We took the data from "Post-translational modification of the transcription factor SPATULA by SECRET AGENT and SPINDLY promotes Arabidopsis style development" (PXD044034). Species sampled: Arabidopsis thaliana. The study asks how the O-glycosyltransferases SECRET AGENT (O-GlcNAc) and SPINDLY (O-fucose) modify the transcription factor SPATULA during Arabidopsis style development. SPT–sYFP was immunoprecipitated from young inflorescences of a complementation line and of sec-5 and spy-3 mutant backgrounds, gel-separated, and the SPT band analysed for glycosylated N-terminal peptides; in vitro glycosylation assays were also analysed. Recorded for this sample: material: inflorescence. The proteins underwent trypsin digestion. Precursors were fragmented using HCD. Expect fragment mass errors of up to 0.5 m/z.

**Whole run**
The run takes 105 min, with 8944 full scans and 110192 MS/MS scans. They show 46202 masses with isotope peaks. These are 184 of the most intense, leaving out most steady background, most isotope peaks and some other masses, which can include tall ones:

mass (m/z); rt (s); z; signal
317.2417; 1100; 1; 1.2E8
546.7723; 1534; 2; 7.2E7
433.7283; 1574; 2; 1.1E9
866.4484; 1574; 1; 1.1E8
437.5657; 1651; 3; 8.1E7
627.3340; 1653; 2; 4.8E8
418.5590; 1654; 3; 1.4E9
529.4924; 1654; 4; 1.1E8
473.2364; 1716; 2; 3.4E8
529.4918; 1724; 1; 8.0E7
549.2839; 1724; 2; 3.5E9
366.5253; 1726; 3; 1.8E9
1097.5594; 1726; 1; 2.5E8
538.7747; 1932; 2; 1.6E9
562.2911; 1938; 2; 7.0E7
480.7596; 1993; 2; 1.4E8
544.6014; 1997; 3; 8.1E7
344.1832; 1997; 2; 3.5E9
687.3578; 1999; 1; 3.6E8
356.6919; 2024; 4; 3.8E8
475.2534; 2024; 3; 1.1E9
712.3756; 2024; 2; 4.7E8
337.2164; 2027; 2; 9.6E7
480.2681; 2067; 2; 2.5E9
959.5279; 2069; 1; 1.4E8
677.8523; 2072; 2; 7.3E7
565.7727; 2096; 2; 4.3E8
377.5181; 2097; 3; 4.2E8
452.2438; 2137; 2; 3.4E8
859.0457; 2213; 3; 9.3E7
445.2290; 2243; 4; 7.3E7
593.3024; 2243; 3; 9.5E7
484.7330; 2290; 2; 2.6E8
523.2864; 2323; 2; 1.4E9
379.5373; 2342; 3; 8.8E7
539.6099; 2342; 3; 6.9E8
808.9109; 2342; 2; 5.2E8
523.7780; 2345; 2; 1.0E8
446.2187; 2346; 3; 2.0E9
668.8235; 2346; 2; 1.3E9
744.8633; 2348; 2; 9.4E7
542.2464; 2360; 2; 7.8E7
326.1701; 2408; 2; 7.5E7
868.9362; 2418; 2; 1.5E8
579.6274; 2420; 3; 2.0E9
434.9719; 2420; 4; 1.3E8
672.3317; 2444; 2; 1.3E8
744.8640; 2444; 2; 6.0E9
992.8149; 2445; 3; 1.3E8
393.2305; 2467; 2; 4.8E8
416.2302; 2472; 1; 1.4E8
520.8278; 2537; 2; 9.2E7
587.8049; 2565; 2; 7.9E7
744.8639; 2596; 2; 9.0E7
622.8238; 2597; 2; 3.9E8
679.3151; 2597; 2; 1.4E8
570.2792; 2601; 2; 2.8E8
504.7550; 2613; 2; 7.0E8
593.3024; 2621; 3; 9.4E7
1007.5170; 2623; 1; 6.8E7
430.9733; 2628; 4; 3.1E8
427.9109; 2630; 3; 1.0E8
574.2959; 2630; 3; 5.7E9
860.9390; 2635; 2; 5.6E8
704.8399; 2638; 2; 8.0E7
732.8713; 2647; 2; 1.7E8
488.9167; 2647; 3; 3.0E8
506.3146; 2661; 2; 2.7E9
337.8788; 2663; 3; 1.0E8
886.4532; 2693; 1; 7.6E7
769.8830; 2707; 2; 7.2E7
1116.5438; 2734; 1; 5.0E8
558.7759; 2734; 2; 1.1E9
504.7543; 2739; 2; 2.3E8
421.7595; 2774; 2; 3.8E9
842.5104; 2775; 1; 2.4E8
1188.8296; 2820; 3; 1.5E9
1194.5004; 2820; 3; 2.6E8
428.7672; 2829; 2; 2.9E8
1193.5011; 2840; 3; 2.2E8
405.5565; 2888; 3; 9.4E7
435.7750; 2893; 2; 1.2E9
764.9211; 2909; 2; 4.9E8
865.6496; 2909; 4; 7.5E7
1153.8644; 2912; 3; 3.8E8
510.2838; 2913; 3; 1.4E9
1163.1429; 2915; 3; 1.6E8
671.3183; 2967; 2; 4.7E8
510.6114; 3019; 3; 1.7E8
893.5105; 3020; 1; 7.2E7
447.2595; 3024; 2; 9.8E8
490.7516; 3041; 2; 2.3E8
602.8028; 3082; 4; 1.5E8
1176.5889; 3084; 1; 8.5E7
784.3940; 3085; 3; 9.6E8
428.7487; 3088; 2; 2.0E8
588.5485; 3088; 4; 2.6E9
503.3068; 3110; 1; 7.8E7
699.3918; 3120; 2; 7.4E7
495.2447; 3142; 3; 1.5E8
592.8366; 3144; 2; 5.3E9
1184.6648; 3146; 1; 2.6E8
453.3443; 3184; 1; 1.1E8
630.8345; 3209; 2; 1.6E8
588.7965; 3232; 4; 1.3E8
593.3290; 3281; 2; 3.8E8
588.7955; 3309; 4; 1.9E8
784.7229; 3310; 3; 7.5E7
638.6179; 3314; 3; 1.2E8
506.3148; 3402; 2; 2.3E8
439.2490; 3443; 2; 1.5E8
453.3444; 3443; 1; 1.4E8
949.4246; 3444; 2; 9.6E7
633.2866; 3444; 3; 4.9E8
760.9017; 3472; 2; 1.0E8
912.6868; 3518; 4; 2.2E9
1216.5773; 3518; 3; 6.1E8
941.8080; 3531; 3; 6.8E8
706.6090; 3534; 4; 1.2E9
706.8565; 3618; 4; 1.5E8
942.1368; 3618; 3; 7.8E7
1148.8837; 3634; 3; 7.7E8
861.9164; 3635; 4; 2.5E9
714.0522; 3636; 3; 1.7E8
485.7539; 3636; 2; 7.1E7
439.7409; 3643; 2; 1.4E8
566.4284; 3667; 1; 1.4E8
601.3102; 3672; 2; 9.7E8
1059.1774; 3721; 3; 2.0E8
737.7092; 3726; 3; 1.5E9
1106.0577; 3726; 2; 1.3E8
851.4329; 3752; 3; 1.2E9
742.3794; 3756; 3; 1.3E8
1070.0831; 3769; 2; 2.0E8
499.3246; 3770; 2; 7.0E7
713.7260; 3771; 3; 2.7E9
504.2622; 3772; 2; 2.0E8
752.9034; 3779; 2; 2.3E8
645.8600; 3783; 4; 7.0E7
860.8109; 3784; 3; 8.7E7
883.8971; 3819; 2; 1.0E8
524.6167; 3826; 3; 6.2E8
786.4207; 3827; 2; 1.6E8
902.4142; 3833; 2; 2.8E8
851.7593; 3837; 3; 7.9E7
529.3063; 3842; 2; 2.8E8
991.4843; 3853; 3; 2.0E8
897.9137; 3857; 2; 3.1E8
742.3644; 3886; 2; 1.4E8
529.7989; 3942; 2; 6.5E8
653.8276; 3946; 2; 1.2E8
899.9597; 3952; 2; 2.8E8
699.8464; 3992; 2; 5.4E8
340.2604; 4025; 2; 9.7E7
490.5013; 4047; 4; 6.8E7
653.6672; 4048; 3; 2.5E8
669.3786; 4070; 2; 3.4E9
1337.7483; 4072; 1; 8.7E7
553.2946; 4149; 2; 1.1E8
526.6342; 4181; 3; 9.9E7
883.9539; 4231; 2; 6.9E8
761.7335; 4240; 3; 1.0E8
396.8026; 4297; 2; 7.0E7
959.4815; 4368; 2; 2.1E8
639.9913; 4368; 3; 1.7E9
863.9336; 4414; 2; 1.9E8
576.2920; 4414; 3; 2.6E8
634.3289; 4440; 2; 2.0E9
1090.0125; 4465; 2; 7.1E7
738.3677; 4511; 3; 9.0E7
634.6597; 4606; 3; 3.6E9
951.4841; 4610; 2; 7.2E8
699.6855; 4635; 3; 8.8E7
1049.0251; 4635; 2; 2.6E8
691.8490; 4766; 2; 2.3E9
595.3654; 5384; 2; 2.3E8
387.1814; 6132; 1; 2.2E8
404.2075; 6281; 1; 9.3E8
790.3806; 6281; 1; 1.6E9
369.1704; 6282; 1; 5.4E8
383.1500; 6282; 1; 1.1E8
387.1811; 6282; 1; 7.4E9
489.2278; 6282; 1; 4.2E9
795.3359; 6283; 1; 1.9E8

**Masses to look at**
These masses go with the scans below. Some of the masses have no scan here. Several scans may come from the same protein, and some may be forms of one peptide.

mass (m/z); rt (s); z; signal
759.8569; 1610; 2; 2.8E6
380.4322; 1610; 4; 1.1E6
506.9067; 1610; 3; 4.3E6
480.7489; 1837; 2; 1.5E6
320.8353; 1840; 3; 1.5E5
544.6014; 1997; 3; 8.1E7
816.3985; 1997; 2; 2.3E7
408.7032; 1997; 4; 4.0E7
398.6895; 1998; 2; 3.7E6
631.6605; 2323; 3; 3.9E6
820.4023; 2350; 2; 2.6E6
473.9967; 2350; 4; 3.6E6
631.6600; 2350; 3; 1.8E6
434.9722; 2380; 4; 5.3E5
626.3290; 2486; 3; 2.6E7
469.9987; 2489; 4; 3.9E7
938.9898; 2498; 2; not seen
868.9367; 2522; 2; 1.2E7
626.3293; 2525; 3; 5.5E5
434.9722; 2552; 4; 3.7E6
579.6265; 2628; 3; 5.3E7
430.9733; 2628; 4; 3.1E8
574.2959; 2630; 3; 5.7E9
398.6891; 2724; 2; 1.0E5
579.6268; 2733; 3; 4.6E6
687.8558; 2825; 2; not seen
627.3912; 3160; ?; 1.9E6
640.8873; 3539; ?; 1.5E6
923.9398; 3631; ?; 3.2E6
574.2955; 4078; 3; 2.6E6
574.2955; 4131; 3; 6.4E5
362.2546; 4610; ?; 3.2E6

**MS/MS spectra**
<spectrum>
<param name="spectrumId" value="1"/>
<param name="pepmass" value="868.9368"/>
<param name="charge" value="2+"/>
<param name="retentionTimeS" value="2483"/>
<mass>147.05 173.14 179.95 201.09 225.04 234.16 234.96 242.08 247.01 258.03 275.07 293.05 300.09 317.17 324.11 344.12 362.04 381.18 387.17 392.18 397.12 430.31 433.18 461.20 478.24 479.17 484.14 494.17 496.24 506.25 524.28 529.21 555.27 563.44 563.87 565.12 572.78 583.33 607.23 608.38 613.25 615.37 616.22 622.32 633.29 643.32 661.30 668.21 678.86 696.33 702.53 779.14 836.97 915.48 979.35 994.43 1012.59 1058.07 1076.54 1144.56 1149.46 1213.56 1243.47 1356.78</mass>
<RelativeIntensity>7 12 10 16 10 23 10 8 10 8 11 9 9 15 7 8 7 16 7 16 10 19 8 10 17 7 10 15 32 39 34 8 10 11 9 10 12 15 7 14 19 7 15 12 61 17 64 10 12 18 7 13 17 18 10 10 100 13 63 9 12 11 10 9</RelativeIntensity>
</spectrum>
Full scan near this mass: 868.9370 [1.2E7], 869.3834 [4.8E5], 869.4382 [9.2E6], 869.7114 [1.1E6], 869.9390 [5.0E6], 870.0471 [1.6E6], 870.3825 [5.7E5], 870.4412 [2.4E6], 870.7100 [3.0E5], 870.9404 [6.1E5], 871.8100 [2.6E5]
Ranked matches:
  SLVSHHPPSDSVLM(ox)SK (confidence 99%)
From: Transcription factor SPATULA (SPT, Q9FUA4)
Peak annotations: y1 at 147.05; a2 at 173.14; b2 at 201.09; y2 at 234.16; b3 at 300.09; y3 at 381.18; b4 at 387.17; y4 at 494.17; a5 at 496.24; b5-H2O at 506.25; b5 at 524.28; b10(2+) at 529.21; b11(2+) at 572.78; y11(2+) at 607.23; b12(2+) at 622.32; a6 at 633.29; b6-H2O at 643.32; b6 at 661.30; b13(2+) at 678.86; y9 at 979.35; y10 at 1076.54; b11 at 1144.56; y11 at 1213.56; b12 at 1243.47; b13 at 1356.78

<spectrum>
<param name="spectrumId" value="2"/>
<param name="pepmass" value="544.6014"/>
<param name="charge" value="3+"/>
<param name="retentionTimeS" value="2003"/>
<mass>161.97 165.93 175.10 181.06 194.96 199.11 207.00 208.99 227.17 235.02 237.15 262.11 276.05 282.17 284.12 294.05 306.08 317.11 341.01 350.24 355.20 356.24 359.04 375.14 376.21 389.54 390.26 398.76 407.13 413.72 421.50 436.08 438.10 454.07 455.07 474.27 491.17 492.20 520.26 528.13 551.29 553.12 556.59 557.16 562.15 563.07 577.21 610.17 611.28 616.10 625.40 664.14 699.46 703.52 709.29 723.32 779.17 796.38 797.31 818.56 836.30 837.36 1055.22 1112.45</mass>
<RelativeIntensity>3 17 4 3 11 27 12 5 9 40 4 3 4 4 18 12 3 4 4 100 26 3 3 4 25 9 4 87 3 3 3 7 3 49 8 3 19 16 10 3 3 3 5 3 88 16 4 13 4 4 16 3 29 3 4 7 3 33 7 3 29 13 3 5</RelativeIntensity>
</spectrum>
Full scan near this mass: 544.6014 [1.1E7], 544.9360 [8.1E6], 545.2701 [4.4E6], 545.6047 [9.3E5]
Ranked matches:
  LIGVHGSGDPHADNSR (confidence 99%)
From: Transcription factor SPATULA (SPT, Q9FUA4)
Peak annotations: y1 at 175.10; a2 at 199.11; b2 at 227.17; y2 at 262.11; b3 at 284.12; y6(2+) at 350.24; a4 at 355.20; y3 at 376.21; y7(2+) at 398.76; y4 at 491.17; b5 at 520.26; y10(2+) at 528.13; y5 at 562.15; y5 13C at 563.07; b6 at 577.21; y12(2+) at 625.40; y6 at 699.46; y7 at 796.38; y7 13C at 797.31; b9 at 836.30; b9 13C at 837.36; y11 at 1112.45

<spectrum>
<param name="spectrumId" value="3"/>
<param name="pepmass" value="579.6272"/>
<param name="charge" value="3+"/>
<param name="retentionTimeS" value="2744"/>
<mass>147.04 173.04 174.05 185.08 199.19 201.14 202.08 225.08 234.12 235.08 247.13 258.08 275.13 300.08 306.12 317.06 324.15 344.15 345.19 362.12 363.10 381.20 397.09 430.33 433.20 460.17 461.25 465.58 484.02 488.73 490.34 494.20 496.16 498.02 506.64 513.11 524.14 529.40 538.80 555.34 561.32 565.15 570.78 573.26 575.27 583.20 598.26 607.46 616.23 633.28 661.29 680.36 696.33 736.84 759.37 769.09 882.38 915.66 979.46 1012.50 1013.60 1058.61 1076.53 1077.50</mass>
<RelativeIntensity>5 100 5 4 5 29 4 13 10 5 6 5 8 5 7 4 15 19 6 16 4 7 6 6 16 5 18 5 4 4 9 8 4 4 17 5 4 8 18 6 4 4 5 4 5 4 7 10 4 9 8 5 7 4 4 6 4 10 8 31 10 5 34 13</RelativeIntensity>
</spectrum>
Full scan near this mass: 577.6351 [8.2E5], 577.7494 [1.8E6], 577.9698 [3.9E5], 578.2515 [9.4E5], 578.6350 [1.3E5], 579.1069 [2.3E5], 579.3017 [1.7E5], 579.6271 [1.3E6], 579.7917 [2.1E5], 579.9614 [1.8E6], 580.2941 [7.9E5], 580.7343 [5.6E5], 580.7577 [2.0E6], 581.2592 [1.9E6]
The same neutral mass as scan 1, at another charge, but 4 min later. Shared peaks include scan 1's b10(2+), y1, y2, y3, y4, y9, y10 and y11(2+).
Ranked matches:
  SLVSHHPPSDSVLM(ox)SK (confidence 99%)
From: Transcription factor SPATULA (SPT, Q9FUA4)
Peak annotations: y1 at 147.04; a2 at 173.04; b2 at 201.14; y2 at 234.12; b3 at 300.08; y3 at 381.20; y8-NH3(2+) or y8-H2O(2+) at 433.20; y9(2+) at 490.34; y4 at 494.20; b10(2+) at 529.40; y10(2+) at 538.80; y5-H2O at 575.27; y11(2+) at 607.46; a6 at 633.28; b6 at 661.29; y6 at 680.36; y14(2+) at 769.09; y8 at 882.38; y9 at 979.46; y10 at 1076.53; y10 13C at 1077.50

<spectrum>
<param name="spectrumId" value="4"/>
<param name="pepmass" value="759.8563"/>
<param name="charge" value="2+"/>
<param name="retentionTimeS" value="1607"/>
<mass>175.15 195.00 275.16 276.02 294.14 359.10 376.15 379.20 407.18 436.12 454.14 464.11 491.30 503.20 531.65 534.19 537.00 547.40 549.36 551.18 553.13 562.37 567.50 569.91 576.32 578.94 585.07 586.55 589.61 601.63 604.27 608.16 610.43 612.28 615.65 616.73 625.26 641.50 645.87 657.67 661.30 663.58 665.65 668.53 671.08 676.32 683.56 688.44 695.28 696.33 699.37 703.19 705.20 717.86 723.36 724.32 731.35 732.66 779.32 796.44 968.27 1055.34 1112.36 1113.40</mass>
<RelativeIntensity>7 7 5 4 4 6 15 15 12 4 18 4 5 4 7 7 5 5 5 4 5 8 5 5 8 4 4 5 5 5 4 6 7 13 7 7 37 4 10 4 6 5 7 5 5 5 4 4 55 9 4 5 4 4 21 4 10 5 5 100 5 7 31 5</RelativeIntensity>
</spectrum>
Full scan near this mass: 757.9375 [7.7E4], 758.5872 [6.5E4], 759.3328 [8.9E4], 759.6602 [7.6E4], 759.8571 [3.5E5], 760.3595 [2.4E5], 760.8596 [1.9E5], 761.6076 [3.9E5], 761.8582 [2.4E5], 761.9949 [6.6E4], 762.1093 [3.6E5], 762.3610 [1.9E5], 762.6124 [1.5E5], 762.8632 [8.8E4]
Relative to scan 2, the neutral mass is about 113.08 Da lighter. Recurring here: that scan's y1, y3, y4, y5, y6, y7, y11 and y12(2+). Moved by the same mass: that scan's b5 to 407.18 (b4 here), b6 to 464.11 (b5 here), b9 to 723.36 (b8 here).
Ranked matches:
  IGVHGSGDPHADNSR (confidence 99%)
From: Transcription factor SPATULA (SPT, Q9FUA4)
Peak annotations: y1 at 175.15; y3-NH3 at 359.10; y3 at 376.15; a4 at 379.20; b4 at 407.18; b5 at 464.11; y4 at 491.30; b6 at 551.18; y5 at 562.37; b7 at 608.16; y12(2+) at 625.26; a8 at 695.28; y6 at 699.37; b8-H2O at 705.20; b8 at 723.36; b8 13C at 724.32; y7-NH3 at 779.32; y7 at 796.44; y9 at 968.27; y10 at 1055.34; y11 at 1112.36; y11 13C at 1113.40

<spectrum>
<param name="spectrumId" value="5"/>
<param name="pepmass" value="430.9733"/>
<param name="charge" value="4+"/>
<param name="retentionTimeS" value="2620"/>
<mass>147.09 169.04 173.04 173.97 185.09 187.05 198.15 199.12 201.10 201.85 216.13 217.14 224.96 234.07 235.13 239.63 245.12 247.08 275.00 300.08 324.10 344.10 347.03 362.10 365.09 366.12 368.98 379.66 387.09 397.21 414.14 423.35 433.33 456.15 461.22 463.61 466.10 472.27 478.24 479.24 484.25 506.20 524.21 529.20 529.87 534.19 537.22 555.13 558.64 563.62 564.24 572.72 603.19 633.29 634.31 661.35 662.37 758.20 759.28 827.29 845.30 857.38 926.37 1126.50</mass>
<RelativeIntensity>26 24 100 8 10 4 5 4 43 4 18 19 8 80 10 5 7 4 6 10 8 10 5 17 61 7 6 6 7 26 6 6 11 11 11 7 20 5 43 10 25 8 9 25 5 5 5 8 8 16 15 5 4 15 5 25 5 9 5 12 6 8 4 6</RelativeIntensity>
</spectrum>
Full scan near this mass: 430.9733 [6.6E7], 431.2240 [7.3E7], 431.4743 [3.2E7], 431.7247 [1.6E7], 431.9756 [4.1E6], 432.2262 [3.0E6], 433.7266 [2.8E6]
Compared with scan 1, the neutral mass is about 15.99 Da lighter. Recurring here: scan 1's b3, b4, b5, b6, b10(2+), b11(2+), y1 and y2. Shifted by that mass: that scan's y3 to 365.09, y4 to 478.24.
Ranked matches:
  SLVSHHPPSDSVLMSK (confidence 99%)
From: Transcription factor SPATULA (SPT, Q9FUA4)
Peak annotations: y1 at 147.09; a2 at 173.04; b2 at 201.10; y2-H2O at 216.13; y2-NH3 at 217.14; y2 at 234.07; y4(2+) at 239.63; b3 at 300.08; y3 at 365.09; y3 13C at 366.12; b7(2+) at 379.66; b4 at 387.09; y4-NH3 at 461.22; y4 at 478.24; y4 13C at 479.24; b5-H2O at 506.20; b5 at 524.21; b10(2+) at 529.20; b11-H2O(2+) or b11-NH3(2+) at 564.24; b11(2+) at 572.72; a6 at 633.29; b6 at 661.35; b6 13C at 662.37; b11-H2O at 1126.50

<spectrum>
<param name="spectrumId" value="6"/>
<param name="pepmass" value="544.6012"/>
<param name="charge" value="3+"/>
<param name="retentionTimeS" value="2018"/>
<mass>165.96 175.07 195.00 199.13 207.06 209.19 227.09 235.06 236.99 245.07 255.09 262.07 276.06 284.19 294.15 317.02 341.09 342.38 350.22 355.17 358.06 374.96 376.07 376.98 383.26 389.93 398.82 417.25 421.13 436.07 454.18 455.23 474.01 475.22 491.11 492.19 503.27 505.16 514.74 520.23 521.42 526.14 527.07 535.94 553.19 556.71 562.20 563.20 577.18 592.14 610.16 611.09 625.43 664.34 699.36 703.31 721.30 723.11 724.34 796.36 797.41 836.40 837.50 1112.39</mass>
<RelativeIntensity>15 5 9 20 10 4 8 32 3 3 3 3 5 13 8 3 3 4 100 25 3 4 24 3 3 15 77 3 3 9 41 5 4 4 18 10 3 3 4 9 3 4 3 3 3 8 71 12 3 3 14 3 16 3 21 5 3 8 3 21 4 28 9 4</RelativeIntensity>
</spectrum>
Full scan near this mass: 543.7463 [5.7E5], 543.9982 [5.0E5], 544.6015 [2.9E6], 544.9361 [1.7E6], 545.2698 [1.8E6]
The same precursor as scan 2 and at about the same time. The peaks in common include that scan's y4, y5, y6, y6(2+), y7, y7(2+), y11 and y12(2+).
Ranked matches:
  LIGVHGSGDPHADNSR (confidence 99%)
From: Transcription factor SPATULA (SPT, Q9FUA4)
Peak annotations: y1 at 175.07; a2 at 199.13; b2-H2O at 209.19; b2 at 227.09; y2-NH3 at 245.07; y2 at 262.07; b3 at 284.19; y6(2+) at 350.22; a4 at 355.17; y3 at 376.07; y3 13C at 376.98; b4 at 383.26; y7(2+) at 398.82; y4 at 491.11; b5 at 520.23; b5 13C at 521.42; b11(2+) at 535.94; y11(2+) at 556.71; y5 at 562.20; y5 13C at 563.20; b6 at 577.18; y12(2+) at 625.43; b7 at 664.34; y6 at 699.36; b8 at 721.30; y7 at 796.36; y7 13C at 797.41; b9 at 836.40; b9 13C at 837.50; y11 at 1112.39

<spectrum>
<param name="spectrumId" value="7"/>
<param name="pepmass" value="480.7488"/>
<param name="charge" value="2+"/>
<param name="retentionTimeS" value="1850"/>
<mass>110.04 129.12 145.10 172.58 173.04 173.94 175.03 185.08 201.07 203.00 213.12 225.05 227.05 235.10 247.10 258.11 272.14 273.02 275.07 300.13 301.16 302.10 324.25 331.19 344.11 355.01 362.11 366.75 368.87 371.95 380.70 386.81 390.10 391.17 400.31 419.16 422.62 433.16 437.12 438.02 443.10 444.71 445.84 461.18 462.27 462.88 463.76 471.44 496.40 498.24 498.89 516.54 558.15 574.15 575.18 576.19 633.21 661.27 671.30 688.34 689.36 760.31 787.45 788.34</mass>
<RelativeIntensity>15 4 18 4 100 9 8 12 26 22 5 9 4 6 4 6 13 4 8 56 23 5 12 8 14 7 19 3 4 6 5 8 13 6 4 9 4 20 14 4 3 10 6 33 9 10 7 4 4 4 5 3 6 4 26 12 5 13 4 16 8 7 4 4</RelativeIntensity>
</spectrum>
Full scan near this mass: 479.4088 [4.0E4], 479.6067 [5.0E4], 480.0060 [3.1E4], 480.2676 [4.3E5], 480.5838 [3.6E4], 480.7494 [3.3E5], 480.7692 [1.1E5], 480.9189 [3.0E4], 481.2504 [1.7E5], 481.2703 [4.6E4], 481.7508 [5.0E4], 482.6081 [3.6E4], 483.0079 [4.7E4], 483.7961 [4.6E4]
Compared with scan 1, this peptide measures about 776.38 Da lighter. The peaks in common include scan 1's b2. Shifted by that mass: that scan's y9 to 203.00 (y2 here), y11 to 437.12 (y4 here).
Ranked matches:
  SLVSHHPPS (confidence 98%)
From: Transcription factor SPATULA (SPT, Q9FUA4)
Peak annotations: Imm-H at 110.04; a2 at 173.04; y2-H2O at 185.08; b2 at 201.07; y2 at 203.00; a3 at 272.14; y3 or b3 at 300.13; y6(2+) or b6(2+) at 331.19; y7(2+) at 380.70; y4-H2O at 419.16; y4 at 437.12; y4 13C at 438.02; y5 at 574.15; y6 or b6 at 661.27; y7 at 760.31

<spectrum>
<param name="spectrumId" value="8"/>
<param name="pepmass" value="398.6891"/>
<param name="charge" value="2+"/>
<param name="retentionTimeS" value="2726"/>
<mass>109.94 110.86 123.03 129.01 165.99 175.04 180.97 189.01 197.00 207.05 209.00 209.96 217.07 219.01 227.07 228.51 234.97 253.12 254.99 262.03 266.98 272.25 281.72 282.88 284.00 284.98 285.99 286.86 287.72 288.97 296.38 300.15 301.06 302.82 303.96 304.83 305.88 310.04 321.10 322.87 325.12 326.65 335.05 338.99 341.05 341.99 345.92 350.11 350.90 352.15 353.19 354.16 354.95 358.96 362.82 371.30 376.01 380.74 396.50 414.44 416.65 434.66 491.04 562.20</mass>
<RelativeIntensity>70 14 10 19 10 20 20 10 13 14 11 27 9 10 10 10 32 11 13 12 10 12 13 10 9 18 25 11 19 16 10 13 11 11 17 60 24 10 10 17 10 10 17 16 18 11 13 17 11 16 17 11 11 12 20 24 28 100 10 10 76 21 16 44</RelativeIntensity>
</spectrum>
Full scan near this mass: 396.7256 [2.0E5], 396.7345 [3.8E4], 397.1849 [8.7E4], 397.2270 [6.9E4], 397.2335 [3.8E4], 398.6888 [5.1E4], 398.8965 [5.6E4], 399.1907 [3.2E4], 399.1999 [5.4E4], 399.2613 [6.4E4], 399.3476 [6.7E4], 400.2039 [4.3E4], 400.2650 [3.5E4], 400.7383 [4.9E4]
Against scan 4, the neutral mass is about 722.33 Da lighter. The peaks in common include scan 4's y1, y3, y4 and y5.
Ranked matches:
  PHADNSR (confidence 99%)
From: Transcription factor SPATULA (SPT, Q9FUA4)
Peak annotations: Imm-H at 109.94; y1 at 175.04; a2 at 207.05; b2 at 234.97; y2 at 262.03; y3 at 376.01; y4 at 491.04; y5 at 562.20

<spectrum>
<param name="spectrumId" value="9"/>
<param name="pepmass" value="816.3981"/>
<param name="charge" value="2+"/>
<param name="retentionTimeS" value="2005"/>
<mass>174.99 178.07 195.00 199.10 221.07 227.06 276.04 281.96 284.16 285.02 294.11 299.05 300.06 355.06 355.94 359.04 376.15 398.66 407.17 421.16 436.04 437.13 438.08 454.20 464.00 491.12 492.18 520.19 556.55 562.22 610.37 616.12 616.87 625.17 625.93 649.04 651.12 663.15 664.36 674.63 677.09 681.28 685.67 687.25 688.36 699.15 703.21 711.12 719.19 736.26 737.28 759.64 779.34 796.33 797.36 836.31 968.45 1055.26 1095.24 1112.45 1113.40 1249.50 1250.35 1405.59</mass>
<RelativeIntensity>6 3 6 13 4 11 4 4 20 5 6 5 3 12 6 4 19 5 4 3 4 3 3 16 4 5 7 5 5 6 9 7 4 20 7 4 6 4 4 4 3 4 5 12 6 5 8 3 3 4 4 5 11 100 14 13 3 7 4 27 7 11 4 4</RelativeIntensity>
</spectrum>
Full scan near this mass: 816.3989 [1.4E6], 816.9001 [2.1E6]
The same neutral mass as scan 6, at another charge and at about the same time. The peaks in common include that scan's y1, y3, y4, y5, y6, y7, y11 and y12(2+).
Ranked matches:
  LIGVHGSGDPHADNSR (confidence 99%)
From: Transcription factor SPATULA (SPT, Q9FUA4)
Peak annotations: y1 at 174.99; a2 at 199.10; b2 at 227.06; b3 at 284.16; y3-NH3 at 359.04; y3 at 376.15; y4 at 491.12; y5 at 562.22; y12(2+) at 625.17; b7 at 664.36; y6-H2O at 681.28; y6 at 699.15; y7-NH3 at 779.34; y7 at 796.33; y7 13C at 797.36; b9 at 836.31; y9 at 968.45; y11 at 1112.45; y11 13C at 1113.40; y12 at 1249.50; y12 13C at 1250.35; y14 at 1405.59

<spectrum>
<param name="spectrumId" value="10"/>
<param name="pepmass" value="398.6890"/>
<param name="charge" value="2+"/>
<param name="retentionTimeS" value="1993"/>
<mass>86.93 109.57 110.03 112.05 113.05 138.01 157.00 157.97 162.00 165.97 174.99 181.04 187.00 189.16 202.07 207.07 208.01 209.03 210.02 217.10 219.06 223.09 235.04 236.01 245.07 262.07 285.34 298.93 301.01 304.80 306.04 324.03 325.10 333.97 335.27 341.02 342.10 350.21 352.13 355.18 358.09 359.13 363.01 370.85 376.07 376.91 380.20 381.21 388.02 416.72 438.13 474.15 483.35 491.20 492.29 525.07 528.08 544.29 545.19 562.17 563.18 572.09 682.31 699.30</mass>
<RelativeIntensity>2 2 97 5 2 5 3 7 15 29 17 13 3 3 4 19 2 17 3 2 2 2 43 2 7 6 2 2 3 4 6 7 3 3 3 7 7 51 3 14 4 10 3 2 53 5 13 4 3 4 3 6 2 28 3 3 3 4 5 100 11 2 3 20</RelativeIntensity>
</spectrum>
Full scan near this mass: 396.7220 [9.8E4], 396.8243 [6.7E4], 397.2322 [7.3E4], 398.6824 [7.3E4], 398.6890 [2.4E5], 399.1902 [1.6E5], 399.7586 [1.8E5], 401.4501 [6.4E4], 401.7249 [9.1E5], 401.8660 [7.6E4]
The same precursor as scan 8, but 12 min earlier. Recurring here: that scan's b2, y1, y2, y3, y4 and y5.
Ranked matches:
  PHADNSR (confidence 99%)
From: Transcription factor SPATULA (SPT, Q9FUA4)
Peak annotations: Imm-H at 110.03; y1-H2O at 157.00; y1-NH3 at 157.97; y1 at 174.99; a2 at 207.07; b2-H2O at 217.10; b2 at 235.04; y2-NH3 at 245.07; y2 at 262.07; b3 at 306.04; y6(2+) at 350.21; y3-H2O at 358.09; y3-NH3 at 359.13; y3 at 376.07; y3 13C at 376.91; y4-NH3 at 474.15; y4 at 491.20; y4 13C at 492.29; y5-NH3 at 545.19; y5 at 562.17; y5 13C at 563.18; y6 at 699.30

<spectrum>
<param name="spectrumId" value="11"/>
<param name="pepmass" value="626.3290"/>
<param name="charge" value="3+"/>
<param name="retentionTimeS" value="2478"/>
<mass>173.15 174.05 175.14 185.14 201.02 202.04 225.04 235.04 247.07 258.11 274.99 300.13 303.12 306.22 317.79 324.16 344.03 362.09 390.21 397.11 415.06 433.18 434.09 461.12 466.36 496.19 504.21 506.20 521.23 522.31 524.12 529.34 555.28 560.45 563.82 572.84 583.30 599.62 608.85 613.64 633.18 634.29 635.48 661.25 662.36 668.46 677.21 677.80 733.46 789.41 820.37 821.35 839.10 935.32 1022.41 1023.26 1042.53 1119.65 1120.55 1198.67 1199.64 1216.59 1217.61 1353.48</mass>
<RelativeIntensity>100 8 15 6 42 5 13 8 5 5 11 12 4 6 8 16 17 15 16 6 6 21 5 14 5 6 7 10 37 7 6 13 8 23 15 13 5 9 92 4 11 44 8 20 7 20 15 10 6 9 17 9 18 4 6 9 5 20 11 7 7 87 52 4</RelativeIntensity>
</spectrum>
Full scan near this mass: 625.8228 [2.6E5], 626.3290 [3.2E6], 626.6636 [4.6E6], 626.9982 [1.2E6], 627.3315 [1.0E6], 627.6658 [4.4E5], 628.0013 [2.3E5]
Against scan 5, the neutral mass is about 156.10 Da heavier. Shared peaks include that scan's b2, b3, b5, b6, b10(2+) and b11(2+). Shifted by that mass, divided by the ion's charge: scan 5's y1 to 303.12 (y2 here), y2 to 390.21 (y3 here), y3 to 521.23 (y4 here), y4 to 634.29 (y5 here), y4(2+) to 317.79 (y5(2+) here).
Ranked matches:
  SLVSHHPPSDSVLMSKR (confidence 99%)
From: Transcription factor SPATULA (SPT, Q9FUA4)
Peak annotations: a2 at 173.15; y1 at 175.14; b2 at 201.02; b3 at 300.13; y2 at 303.12; y5(2+) at 317.79; y3 at 390.21; y4-NH3 at 504.21; b5-H2O at 506.20; y4 at 521.23; y4 13C at 522.31; b5 at 524.12; b10(2+) at 529.34; y10(2+) at 560.45; b11-H2O(2+) at 563.82; b11(2+) at 572.84; y11(2+) at 608.85; y5 at 634.29; y5 13C at 635.48; b6 at 661.25; b6 13C at 662.36; y12-H2O(2+) at 668.46; y12(2+) at 677.21; y6 at 733.46; y14(2+) at 789.41; y7 at 820.37; y7 13C at 821.35; y15(2+) at 839.10; y8 at 935.32; y9 at 1022.41; y10 at 1119.65; y10 13C at 1120.55; y11-H2O at 1198.67; y11-NH3 at 1199.64; y11 at 1216.59; y11 13C at 1217.61

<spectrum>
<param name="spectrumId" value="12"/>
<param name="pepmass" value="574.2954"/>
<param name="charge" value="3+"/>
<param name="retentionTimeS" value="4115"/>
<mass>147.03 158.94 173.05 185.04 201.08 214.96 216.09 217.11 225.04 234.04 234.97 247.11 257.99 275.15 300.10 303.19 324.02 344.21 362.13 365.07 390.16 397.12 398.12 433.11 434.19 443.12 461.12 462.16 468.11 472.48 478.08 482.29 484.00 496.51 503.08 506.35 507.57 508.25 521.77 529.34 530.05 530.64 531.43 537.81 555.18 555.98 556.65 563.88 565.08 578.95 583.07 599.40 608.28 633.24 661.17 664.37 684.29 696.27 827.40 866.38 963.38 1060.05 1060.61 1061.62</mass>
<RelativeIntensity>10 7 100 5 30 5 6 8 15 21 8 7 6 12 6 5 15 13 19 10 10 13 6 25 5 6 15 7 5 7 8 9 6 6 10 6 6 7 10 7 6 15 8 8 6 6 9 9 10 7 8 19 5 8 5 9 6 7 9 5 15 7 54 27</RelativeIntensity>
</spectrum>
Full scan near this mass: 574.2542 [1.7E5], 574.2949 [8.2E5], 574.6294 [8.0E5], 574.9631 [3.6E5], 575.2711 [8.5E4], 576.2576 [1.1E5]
The same neutral mass as scan 5, in a different charge state, but 25 min later. Shared peaks include scan 5's b2, b3, b6, b10(2+), y1, y2, y3 and y4.
Ranked matches:
  SLVSHHPPSDSVLMSK (confidence 99%)
From: Transcription factor SPATULA (SPT, Q9FUA4)
Peak annotations: y1 at 147.03; a2 at 173.05; b2 at 201.08; y2-H2O at 216.09; y2-NH3 at 217.11; y2 at 234.04; b3 at 300.10; y3 at 365.07; y7(2+) at 390.16; y4-NH3 at 461.12; y4 at 478.08; y9(2+) at 482.29; y10-H2O(2+) at 521.77; b10(2+) at 529.34; y10(2+) at 530.64; b11-H2O(2+) at 563.88; y11(2+) at 599.40; a6 at 633.24; b6 at 661.17; y6 at 664.37; y8 at 866.38; y9 at 963.38; y10 at 1060.61; y10 13C at 1061.62

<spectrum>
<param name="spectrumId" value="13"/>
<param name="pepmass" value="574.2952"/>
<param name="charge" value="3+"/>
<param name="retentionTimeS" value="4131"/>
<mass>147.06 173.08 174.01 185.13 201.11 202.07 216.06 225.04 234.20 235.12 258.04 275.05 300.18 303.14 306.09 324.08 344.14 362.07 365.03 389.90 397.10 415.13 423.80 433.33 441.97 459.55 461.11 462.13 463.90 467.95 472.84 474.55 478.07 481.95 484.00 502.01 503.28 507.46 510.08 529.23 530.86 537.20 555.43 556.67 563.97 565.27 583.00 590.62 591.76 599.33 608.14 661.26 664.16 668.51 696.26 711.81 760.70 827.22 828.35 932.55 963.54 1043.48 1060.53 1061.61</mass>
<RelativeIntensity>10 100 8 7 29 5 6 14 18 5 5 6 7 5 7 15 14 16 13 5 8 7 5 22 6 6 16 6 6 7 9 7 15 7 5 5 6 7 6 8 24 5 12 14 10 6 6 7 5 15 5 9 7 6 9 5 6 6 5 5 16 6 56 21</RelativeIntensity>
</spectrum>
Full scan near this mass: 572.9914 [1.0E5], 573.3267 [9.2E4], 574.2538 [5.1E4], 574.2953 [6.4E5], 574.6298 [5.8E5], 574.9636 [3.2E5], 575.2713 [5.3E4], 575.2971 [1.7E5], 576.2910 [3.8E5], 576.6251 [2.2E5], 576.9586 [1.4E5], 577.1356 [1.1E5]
Same neutral mass as scan 5, at another charge, but 25 min later. The peaks in common include scan 5's b2, b3, b6, b10(2+), y1, y2, y3 and y4.
Ranked matches:
  SLVSHHPPSDSVLMSK (confidence 99%)
From: Transcription factor SPATULA (SPT, Q9FUA4)
Peak annotations: y1 at 147.06; a2 at 173.08; b2 at 201.11; y2-H2O at 216.06; y2 at 234.20; b3 at 300.18; y3 at 365.03; y4-NH3 at 461.11; y4-NH3 13C at 462.13; y4 at 478.07; b10(2+) at 529.23; y10(2+) at 530.86; b11-H2O(2+) at 563.97; y11(2+) at 599.33; b6 at 661.26; y9 at 963.54; y10 at 1060.53; y10 13C at 1061.61

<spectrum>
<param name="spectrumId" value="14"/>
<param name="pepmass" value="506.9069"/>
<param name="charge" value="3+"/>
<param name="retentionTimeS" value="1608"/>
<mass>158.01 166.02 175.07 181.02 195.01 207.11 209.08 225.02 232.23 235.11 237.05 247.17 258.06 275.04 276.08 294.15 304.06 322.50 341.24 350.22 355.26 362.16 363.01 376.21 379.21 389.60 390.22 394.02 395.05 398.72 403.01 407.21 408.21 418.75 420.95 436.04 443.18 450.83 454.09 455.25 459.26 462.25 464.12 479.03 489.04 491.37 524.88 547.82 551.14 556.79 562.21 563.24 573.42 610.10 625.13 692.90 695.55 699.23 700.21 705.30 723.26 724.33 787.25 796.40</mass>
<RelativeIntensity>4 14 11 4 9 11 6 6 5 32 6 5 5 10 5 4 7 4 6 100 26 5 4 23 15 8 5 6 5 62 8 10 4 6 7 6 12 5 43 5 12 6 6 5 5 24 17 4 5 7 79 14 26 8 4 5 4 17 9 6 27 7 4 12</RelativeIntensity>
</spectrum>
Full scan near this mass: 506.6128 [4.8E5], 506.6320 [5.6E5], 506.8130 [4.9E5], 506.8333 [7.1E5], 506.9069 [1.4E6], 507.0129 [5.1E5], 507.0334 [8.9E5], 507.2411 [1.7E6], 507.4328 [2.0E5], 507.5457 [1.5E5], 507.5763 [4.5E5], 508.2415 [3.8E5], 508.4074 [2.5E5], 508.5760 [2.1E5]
The same neutral mass as scan 4, at another charge and at about the same time. Shared peaks include that scan's b6, b8, y1, y3, y4, y5, y6 and y7.
Ranked matches:
  IGVHGSGDPHADNSR (confidence 99%)
From: Transcription factor SPATULA (SPT, Q9FUA4)
Peak annotations: y1 at 175.07; y6(2+) at 350.22; b8(2+) at 362.16; y3 at 376.21; a4 at 379.21; y7(2+) at 398.72; b4 at 407.21; b4 13C at 408.21; b5 at 464.12; y4 at 491.37; b6 at 551.14; y11(2+) at 556.79; y5 at 562.21; y5 13C at 563.24; y6 at 699.23; y6 13C at 700.21; b8 at 723.26; b8 13C at 724.33; y7 at 796.40

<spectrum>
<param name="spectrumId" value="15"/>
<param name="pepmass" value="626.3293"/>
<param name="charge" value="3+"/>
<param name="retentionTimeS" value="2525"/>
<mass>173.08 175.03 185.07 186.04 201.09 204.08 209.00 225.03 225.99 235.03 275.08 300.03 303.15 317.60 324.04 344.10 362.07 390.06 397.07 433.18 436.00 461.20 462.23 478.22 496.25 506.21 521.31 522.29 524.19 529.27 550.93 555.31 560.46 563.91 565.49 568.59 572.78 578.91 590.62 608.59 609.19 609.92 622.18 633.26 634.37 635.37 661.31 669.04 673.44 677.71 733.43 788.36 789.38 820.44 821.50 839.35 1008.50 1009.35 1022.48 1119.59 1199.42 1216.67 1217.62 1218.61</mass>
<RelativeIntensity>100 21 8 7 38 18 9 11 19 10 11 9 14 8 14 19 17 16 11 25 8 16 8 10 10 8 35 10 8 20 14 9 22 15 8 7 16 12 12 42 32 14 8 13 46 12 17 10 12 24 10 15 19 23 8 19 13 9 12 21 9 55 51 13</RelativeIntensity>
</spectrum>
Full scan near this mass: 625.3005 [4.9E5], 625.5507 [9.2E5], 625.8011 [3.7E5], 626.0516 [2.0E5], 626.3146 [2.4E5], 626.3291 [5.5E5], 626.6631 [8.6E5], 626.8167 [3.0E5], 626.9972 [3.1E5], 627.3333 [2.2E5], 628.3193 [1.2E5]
Same precursor as scan 11. Shared peaks include scan 11's y6, y7, y9, y10, y10(2+), y11, y11(2+) and y14(2+).
Ranked matches:
  SLVSHHPPSDSVLMSKR (confidence 99%)
From: Transcription factor SPATULA (SPT, Q9FUA4)
Peak annotations: a2 at 173.08; y1 at 175.03; b2 at 201.09; b3 at 300.03; y2 at 303.15; a5 at 496.25; b5-H2O at 506.21; y4 at 521.31; y4 13C at 522.29; b5 at 524.19; b10(2+) at 529.27; y10(2+) at 560.46; b11-H2O(2+) at 563.91; b16(3+) at 568.59; b11(2+) at 572.78; y11(2+) at 608.59; b12(2+) at 622.18; y5 at 634.37; y5 13C at 635.37; b6 at 661.31; y6 at 733.43; b15(2+) at 788.36; y14(2+) at 789.38; y7 at 820.44; y7 13C at 821.50; y9 at 1022.48; y10 at 1119.59; y11 at 1216.67; y11 13C at 1217.62

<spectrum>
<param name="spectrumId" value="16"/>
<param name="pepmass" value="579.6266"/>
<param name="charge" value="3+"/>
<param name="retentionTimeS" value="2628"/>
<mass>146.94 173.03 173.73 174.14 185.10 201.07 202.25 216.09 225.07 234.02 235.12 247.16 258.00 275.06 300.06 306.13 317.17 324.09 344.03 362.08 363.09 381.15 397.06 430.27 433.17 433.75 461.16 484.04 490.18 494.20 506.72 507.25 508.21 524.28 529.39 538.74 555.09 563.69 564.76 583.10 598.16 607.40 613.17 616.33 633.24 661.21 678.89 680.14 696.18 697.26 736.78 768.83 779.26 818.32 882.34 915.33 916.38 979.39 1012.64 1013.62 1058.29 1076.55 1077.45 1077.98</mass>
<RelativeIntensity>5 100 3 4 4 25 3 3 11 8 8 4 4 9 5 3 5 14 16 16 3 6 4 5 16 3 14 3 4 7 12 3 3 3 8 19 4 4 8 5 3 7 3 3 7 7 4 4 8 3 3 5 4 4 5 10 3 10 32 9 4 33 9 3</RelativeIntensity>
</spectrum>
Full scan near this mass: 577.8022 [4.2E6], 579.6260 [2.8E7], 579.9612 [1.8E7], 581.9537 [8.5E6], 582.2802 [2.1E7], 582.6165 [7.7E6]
The same neutral mass as scan 1, at another charge, but 2 min later. Shared peaks include that scan's b10(2+), b13(2+), y2, y3, y4, y9, y10 and y11(2+).
Ranked matches:
  SLVSHHPPSDSVLM(ox)SK (confidence 99%)
From: Transcription factor SPATULA (SPT, Q9FUA4)
Peak annotations: a2 at 173.03; b2 at 201.07; y2-H2O at 216.09; y2 at 234.02; b3 at 300.06; y3 at 381.15; y8-NH3(2+) or y8-H2O(2+) at 433.17; y9(2+) at 490.18; y4 at 494.20; b5 at 524.28; b10(2+) at 529.39; y10(2+) at 538.74; y11(2+) at 607.40; a6 at 633.24; b6 at 661.21; b13(2+) at 678.89; y14(2+) at 768.83; y8 at 882.34; y9 at 979.39; y10 at 1076.55; y10 13C at 1077.45

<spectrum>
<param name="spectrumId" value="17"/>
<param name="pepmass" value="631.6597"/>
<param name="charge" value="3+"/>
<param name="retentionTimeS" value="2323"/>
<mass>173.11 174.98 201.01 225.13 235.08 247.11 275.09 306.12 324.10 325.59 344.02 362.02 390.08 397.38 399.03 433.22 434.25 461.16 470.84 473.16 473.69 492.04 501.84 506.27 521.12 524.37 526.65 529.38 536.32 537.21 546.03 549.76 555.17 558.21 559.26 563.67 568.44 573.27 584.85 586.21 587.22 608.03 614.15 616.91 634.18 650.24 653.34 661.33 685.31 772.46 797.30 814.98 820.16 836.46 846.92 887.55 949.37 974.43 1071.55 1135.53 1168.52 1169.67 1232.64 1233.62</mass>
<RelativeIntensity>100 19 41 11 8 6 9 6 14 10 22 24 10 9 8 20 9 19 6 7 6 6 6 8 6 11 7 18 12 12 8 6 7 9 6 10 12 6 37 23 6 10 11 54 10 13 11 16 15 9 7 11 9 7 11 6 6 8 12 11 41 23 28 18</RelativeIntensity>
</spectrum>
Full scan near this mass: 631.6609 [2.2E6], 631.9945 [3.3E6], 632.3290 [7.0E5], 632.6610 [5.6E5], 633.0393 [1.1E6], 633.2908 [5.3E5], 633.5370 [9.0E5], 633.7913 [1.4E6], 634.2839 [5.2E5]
Relative to scan 15, this peptide measures about 15.99 Da heavier. Shared peaks include that scan's b2, b5, b6, b10(2+) and y1. Moved by the same mass, divided by the ion's charge: scan 15's y4 to 537.21, y5 to 650.24, y7 to 836.46, y10 to 1135.53, y10(2+) to 568.44.
Ranked matches:
  SLVSHHPPSDSVLM(ox)SKR (confidence 99%)
From: Transcription factor SPATULA (SPT, Q9FUA4)
Peak annotations: a2 at 173.11; y1 at 174.98; b2 at 201.01; y5(2+) at 325.59; y3 at 390.08; b5-H2O at 506.27; b5 at 524.37; b10(2+) at 529.38; y4 at 537.21; b11-H2O(2+) at 563.67; y10(2+) at 568.44; y11(2+) at 616.91; y5 at 650.24; b6 at 661.33; y12(2+) at 685.31; y14(2+) at 797.30; y7 at 836.46; y15(2+) at 846.92; y10 at 1135.53; y11 at 1232.64; y11 13C at 1233.62

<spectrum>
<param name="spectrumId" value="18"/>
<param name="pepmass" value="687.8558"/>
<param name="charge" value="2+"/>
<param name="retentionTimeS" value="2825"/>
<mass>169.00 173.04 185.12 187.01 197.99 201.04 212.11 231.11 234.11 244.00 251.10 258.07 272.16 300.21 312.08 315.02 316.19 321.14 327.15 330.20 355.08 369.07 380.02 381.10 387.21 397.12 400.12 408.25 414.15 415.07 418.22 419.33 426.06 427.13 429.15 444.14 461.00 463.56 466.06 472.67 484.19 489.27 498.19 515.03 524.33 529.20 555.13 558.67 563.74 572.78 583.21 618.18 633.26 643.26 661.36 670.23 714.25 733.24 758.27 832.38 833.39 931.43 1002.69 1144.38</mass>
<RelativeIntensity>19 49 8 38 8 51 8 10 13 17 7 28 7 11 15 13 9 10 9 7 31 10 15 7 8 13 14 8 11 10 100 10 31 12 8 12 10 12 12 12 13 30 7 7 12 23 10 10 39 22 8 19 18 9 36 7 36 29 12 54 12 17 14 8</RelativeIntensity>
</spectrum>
Compared with scan 13, this peptide measures about 346.17 Da lighter. Shared peaks include that scan's b2, b3 and b6. Shifted by that mass, divided by the ion's charge: that scan's y10 to 714.25 (y7 here), y11(2+) to 426.06 (y8(2+) here).
Ranked matches:
  SLVSHHPPSDSVL (confidence 99%)
From: Transcription factor SPATULA (SPT, Q9FUA4)
Peak annotations: a2 at 173.04; b2 at 201.04; y2 at 231.11; a3 at 272.16; b3 at 300.21; b4-H2O at 369.07; b4 at 387.21; y8(2+) at 426.06; b5 at 524.33; b10(2+) or y10-H2O(2+) at 529.20; b6-H2O at 643.26; b6 at 661.36; y7 at 714.25; b7 at 758.27; b11 at 1144.38

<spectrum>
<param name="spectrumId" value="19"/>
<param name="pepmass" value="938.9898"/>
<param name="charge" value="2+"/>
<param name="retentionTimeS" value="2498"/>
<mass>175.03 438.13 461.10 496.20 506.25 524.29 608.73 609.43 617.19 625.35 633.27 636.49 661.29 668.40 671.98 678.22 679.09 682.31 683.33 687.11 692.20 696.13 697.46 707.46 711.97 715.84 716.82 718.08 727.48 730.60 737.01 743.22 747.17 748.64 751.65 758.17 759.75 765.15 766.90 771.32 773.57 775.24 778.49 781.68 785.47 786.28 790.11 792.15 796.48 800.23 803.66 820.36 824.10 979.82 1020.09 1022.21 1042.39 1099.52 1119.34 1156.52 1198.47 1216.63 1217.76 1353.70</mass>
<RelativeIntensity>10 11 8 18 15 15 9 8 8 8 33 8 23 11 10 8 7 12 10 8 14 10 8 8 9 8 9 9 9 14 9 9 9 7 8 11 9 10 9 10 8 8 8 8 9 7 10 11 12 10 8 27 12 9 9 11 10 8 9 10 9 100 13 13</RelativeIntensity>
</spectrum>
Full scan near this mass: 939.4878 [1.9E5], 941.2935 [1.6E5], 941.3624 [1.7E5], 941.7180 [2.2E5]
Same neutral mass as scan 11, at another charge and at about the same time. Recurring here: scan 11's b5, b6, y1, y7, y10, y11 and y11(2+).
Ranked matches:
  SLVSHHPPSDSVLMSKR (confidence 90%)
From: Transcription factor SPATULA (SPT, Q9FUA4)
Peak annotations: y1 at 175.03; a5 at 496.20; b5-H2O at 506.25; b5 at 524.29; y11(2+) at 608.73; y5-NH3 at 617.19; a6 at 633.27; b6 at 661.29; b7 at 758.17; y7 at 820.36; y10 at 1119.34; y11-H2O at 1198.47; y11 at 1216.63; y11 13C at 1217.76; y12 at 1353.70

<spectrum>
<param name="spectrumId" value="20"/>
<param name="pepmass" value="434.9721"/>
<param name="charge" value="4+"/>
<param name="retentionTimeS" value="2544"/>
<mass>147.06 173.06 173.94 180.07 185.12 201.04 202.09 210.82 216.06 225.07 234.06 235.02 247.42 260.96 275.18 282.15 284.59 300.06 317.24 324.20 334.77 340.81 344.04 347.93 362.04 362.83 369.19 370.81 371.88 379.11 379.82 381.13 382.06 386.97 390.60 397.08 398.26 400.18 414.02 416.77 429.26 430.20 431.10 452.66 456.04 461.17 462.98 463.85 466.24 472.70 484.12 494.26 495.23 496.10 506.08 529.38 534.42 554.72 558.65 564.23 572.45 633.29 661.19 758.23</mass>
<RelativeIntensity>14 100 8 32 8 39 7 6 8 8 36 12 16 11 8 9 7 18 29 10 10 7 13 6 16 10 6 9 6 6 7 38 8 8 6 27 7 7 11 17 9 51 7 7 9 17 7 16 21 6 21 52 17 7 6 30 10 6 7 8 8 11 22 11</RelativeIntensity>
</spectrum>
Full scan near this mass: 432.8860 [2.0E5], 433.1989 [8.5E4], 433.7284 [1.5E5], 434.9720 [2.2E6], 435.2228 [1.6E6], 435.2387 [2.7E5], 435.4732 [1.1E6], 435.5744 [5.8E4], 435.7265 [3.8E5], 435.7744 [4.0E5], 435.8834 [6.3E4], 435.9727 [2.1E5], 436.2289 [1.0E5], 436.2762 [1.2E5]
Same neutral mass as scan 1, in a different charge state. Shared peaks include scan 1's b2, b3, b6, b10(2+), y1, y2, y3 and y4.
Ranked matches:
  SLVSHHPPSDSVLM(ox)SK (confidence 99%)
From: Transcription factor SPATULA (SPT, Q9FUA4)
Peak annotations: y1 at 147.06; a2 at 173.06; b2 at 201.04; y2-H2O at 216.06; y2 at 234.06; b3-H2O at 282.15; b3 at 300.06; y6(2+) at 340.81; b4-H2O at 369.19; b7(2+) at 379.82; y3 at 381.13; y3 13C at 382.06; y4 at 494.26; y4 13C at 495.23; b10(2+) at 529.38; a6 at 633.29; b6 at 661.19; b7 at 758.23

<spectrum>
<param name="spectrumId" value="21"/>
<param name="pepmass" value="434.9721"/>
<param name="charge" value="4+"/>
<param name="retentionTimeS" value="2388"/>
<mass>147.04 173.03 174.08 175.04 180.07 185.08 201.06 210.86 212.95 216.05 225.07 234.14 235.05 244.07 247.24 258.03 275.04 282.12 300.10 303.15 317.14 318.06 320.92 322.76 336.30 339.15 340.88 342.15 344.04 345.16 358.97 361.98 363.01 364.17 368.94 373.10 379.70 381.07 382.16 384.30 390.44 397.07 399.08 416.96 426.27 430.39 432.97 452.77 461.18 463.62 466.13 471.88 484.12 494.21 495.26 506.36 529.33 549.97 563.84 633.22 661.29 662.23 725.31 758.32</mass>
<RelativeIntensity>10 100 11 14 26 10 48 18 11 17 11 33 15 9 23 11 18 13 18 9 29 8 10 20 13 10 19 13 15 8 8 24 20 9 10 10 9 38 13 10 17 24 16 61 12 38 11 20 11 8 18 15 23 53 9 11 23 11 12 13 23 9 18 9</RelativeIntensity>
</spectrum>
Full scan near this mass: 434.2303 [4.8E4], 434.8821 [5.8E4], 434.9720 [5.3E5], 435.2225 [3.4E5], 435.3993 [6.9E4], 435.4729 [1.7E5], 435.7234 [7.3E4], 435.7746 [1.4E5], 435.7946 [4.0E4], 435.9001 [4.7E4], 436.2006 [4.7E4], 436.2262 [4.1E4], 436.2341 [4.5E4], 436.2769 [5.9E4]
The same precursor as scan 20, but 3 min earlier. Recurring here: that scan's b6, b7, b7(2+), b10(2+), y1, y2, y3 and y4.
Ranked matches:
  SLVSHHPPSDSVLM(ox)SK (confidence 99%)
From: Transcription factor SPATULA (SPT, Q9FUA4)
Peak annotations: y1 at 147.04; a2 at 173.03; b2 at 201.06; y2-H2O at 216.05; y2 at 234.14; b3-H2O at 282.12; b3 at 300.10; b7(2+) at 379.70; y3 at 381.07; y3 13C at 382.16; prec-H2O(4+) at 430.39; b9(2+) at 471.88; y4 at 494.21; y4 13C at 495.26; b10(2+) at 529.33; b6 at 661.29; b6 13C at 662.23; b7 at 758.32

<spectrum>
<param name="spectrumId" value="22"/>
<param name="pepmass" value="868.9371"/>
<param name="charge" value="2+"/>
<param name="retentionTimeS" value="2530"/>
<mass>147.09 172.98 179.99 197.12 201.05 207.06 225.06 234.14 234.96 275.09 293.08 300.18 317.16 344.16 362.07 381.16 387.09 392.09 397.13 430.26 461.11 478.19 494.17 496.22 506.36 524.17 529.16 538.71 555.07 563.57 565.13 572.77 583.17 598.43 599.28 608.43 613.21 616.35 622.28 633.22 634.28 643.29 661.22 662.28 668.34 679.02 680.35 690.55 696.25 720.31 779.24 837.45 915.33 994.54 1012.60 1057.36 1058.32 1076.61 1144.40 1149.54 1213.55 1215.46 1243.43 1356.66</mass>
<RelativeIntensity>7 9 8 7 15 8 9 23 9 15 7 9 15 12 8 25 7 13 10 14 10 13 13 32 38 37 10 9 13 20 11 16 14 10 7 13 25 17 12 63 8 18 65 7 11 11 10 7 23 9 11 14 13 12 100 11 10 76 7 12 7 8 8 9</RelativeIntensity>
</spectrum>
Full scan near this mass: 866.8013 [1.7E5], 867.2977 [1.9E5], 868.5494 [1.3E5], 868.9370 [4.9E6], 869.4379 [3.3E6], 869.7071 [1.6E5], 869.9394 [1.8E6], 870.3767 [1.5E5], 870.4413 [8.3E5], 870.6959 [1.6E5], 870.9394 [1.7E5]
The same neutral mass as scan 3, in a different charge state, but 4 min earlier. Recurring here: that scan's b10(2+), y1, y2, y3, y4, y6, y10 and y10(2+).
Ranked matches:
  SLVSHHPPSDSVLM(ox)SK (confidence 99%)
From: Transcription factor SPATULA (SPT, Q9FUA4)
Peak annotations: y1 at 147.09; a2 at 172.98; b2 at 201.05; y2 at 234.14; b3 at 300.18; y3 at 381.16; b4 at 387.09; y4 at 494.17; a5 at 496.22; b5-H2O at 506.36; b5 at 524.17; b10(2+) at 529.16; y10(2+) at 538.71; b11(2+) at 572.77; b12(2+) at 622.28; a6 at 633.22; b6-H2O at 643.29; b6 at 661.22; b13(2+) at 679.02; y6 at 680.35; b8-H2O at 837.45; b10 at 1057.36; y10 at 1076.61; b11 at 1144.40; y11 at 1213.55; b12 at 1243.43; b13 at 1356.66

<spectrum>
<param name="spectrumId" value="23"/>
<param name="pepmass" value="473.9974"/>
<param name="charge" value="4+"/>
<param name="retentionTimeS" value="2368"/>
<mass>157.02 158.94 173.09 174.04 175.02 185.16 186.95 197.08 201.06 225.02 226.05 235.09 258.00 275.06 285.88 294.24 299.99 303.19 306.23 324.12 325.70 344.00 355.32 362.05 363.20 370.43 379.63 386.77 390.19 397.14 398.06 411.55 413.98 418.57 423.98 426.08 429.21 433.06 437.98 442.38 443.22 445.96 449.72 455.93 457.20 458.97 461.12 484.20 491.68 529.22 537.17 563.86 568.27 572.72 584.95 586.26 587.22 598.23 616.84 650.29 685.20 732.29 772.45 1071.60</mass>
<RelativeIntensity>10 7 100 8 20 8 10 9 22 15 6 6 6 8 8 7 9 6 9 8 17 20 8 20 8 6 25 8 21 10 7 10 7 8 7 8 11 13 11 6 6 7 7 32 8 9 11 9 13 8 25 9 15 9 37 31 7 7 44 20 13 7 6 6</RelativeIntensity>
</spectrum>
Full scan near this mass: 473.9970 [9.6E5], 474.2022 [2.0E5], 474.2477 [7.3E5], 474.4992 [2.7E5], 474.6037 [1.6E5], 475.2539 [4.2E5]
Same neutral mass as scan 17, in a different charge state. The peaks in common include scan 17's y1, y3, y4, y5, y5(2+), y10(2+), y11(2+) and y12(2+).
Ranked matches:
  SLVSHHPPSDSVLM(ox)SKR (confidence 99%)
From: Transcription factor SPATULA (SPT, Q9FUA4)
Peak annotations: y1-H2O at 157.02; a2 at 173.09; y1 at 175.02; b2 at 201.06; b8(3+) at 285.88; b3 at 299.99; y2 at 303.19; y5(2+) at 325.70; b7(2+) at 379.63; y3 at 390.19; y11(3+) at 411.55; y12(3+) at 457.20; b10(2+) at 529.22; y4 at 537.17; b11-H2O(2+) at 563.86; y10(2+) at 568.27; b11(2+) at 572.72; y11(2+) at 616.84; y5 at 650.29; y12(2+) at 685.20; y6-NH3 at 732.29

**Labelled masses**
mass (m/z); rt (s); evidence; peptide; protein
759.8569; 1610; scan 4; IGVHGSGDPHADNSR; SPT
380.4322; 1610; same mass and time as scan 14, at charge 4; IGVHGSGDPHADNSR; SPT
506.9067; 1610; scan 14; IGVHGSGDPHADNSR; SPT
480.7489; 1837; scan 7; SLVSHHPPS; SPT
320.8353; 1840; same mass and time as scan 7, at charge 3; SLVSHHPPS; SPT
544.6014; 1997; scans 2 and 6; LIGVHGSGDPHADNSR; SPT
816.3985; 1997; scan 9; LIGVHGSGDPHADNSR; SPT
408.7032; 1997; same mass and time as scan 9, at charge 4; LIGVHGSGDPHADNSR; SPT
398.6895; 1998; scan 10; PHADNSR; SPT
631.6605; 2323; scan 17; SLVSHHPPSDSVLM(ox)SKR; SPT
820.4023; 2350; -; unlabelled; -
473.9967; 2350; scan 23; SLVSHHPPSDSVLM(ox)SKR; SPT
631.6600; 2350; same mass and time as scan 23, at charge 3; SLVSHHPPSDSVLM(ox)SKR; SPT
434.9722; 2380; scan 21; SLVSHHPPSDSVLM(ox)SK; SPT
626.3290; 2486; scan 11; SLVSHHPPSDSVLMSKR; SPT
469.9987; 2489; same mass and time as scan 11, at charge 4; SLVSHHPPSDSVLMSKR; SPT
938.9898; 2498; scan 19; SLVSHHPPSDSVLMSKR; SPT
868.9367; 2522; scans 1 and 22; SLVSHHPPSDSVLM(ox)SK; SPT
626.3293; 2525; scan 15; SLVSHHPPSDSVLMSKR; SPT
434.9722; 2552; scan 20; SLVSHHPPSDSVLM(ox)SK; SPT
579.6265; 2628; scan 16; SLVSHHPPSDSVLM(ox)SK; SPT
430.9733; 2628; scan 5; SLVSHHPPSDSVLMSK; SPT
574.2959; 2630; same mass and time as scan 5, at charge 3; SLVSHHPPSDSVLMSK; SPT
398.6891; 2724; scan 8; PHADNSR; SPT
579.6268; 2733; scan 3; SLVSHHPPSDSVLM(ox)SK; SPT
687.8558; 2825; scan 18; SLVSHHPPSDSVL; SPT
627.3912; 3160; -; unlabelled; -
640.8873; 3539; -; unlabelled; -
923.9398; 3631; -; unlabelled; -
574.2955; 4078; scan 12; SLVSHHPPSDSVLMSK; SPT
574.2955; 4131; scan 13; SLVSHHPPSDSVLMSK; SPT
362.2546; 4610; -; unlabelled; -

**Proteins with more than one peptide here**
- Scans 1, 2, 3, 4, 5, 6, 7, 8, 9, 10, 11, 12, 13, 14, 15, 16, 17, 18, 19, 20, 21, 22 and 23: 7 peptides of Transcription factor SPATULA (SPT, Q9FUA4). These scans cover residues 78-110 of its 373 residues.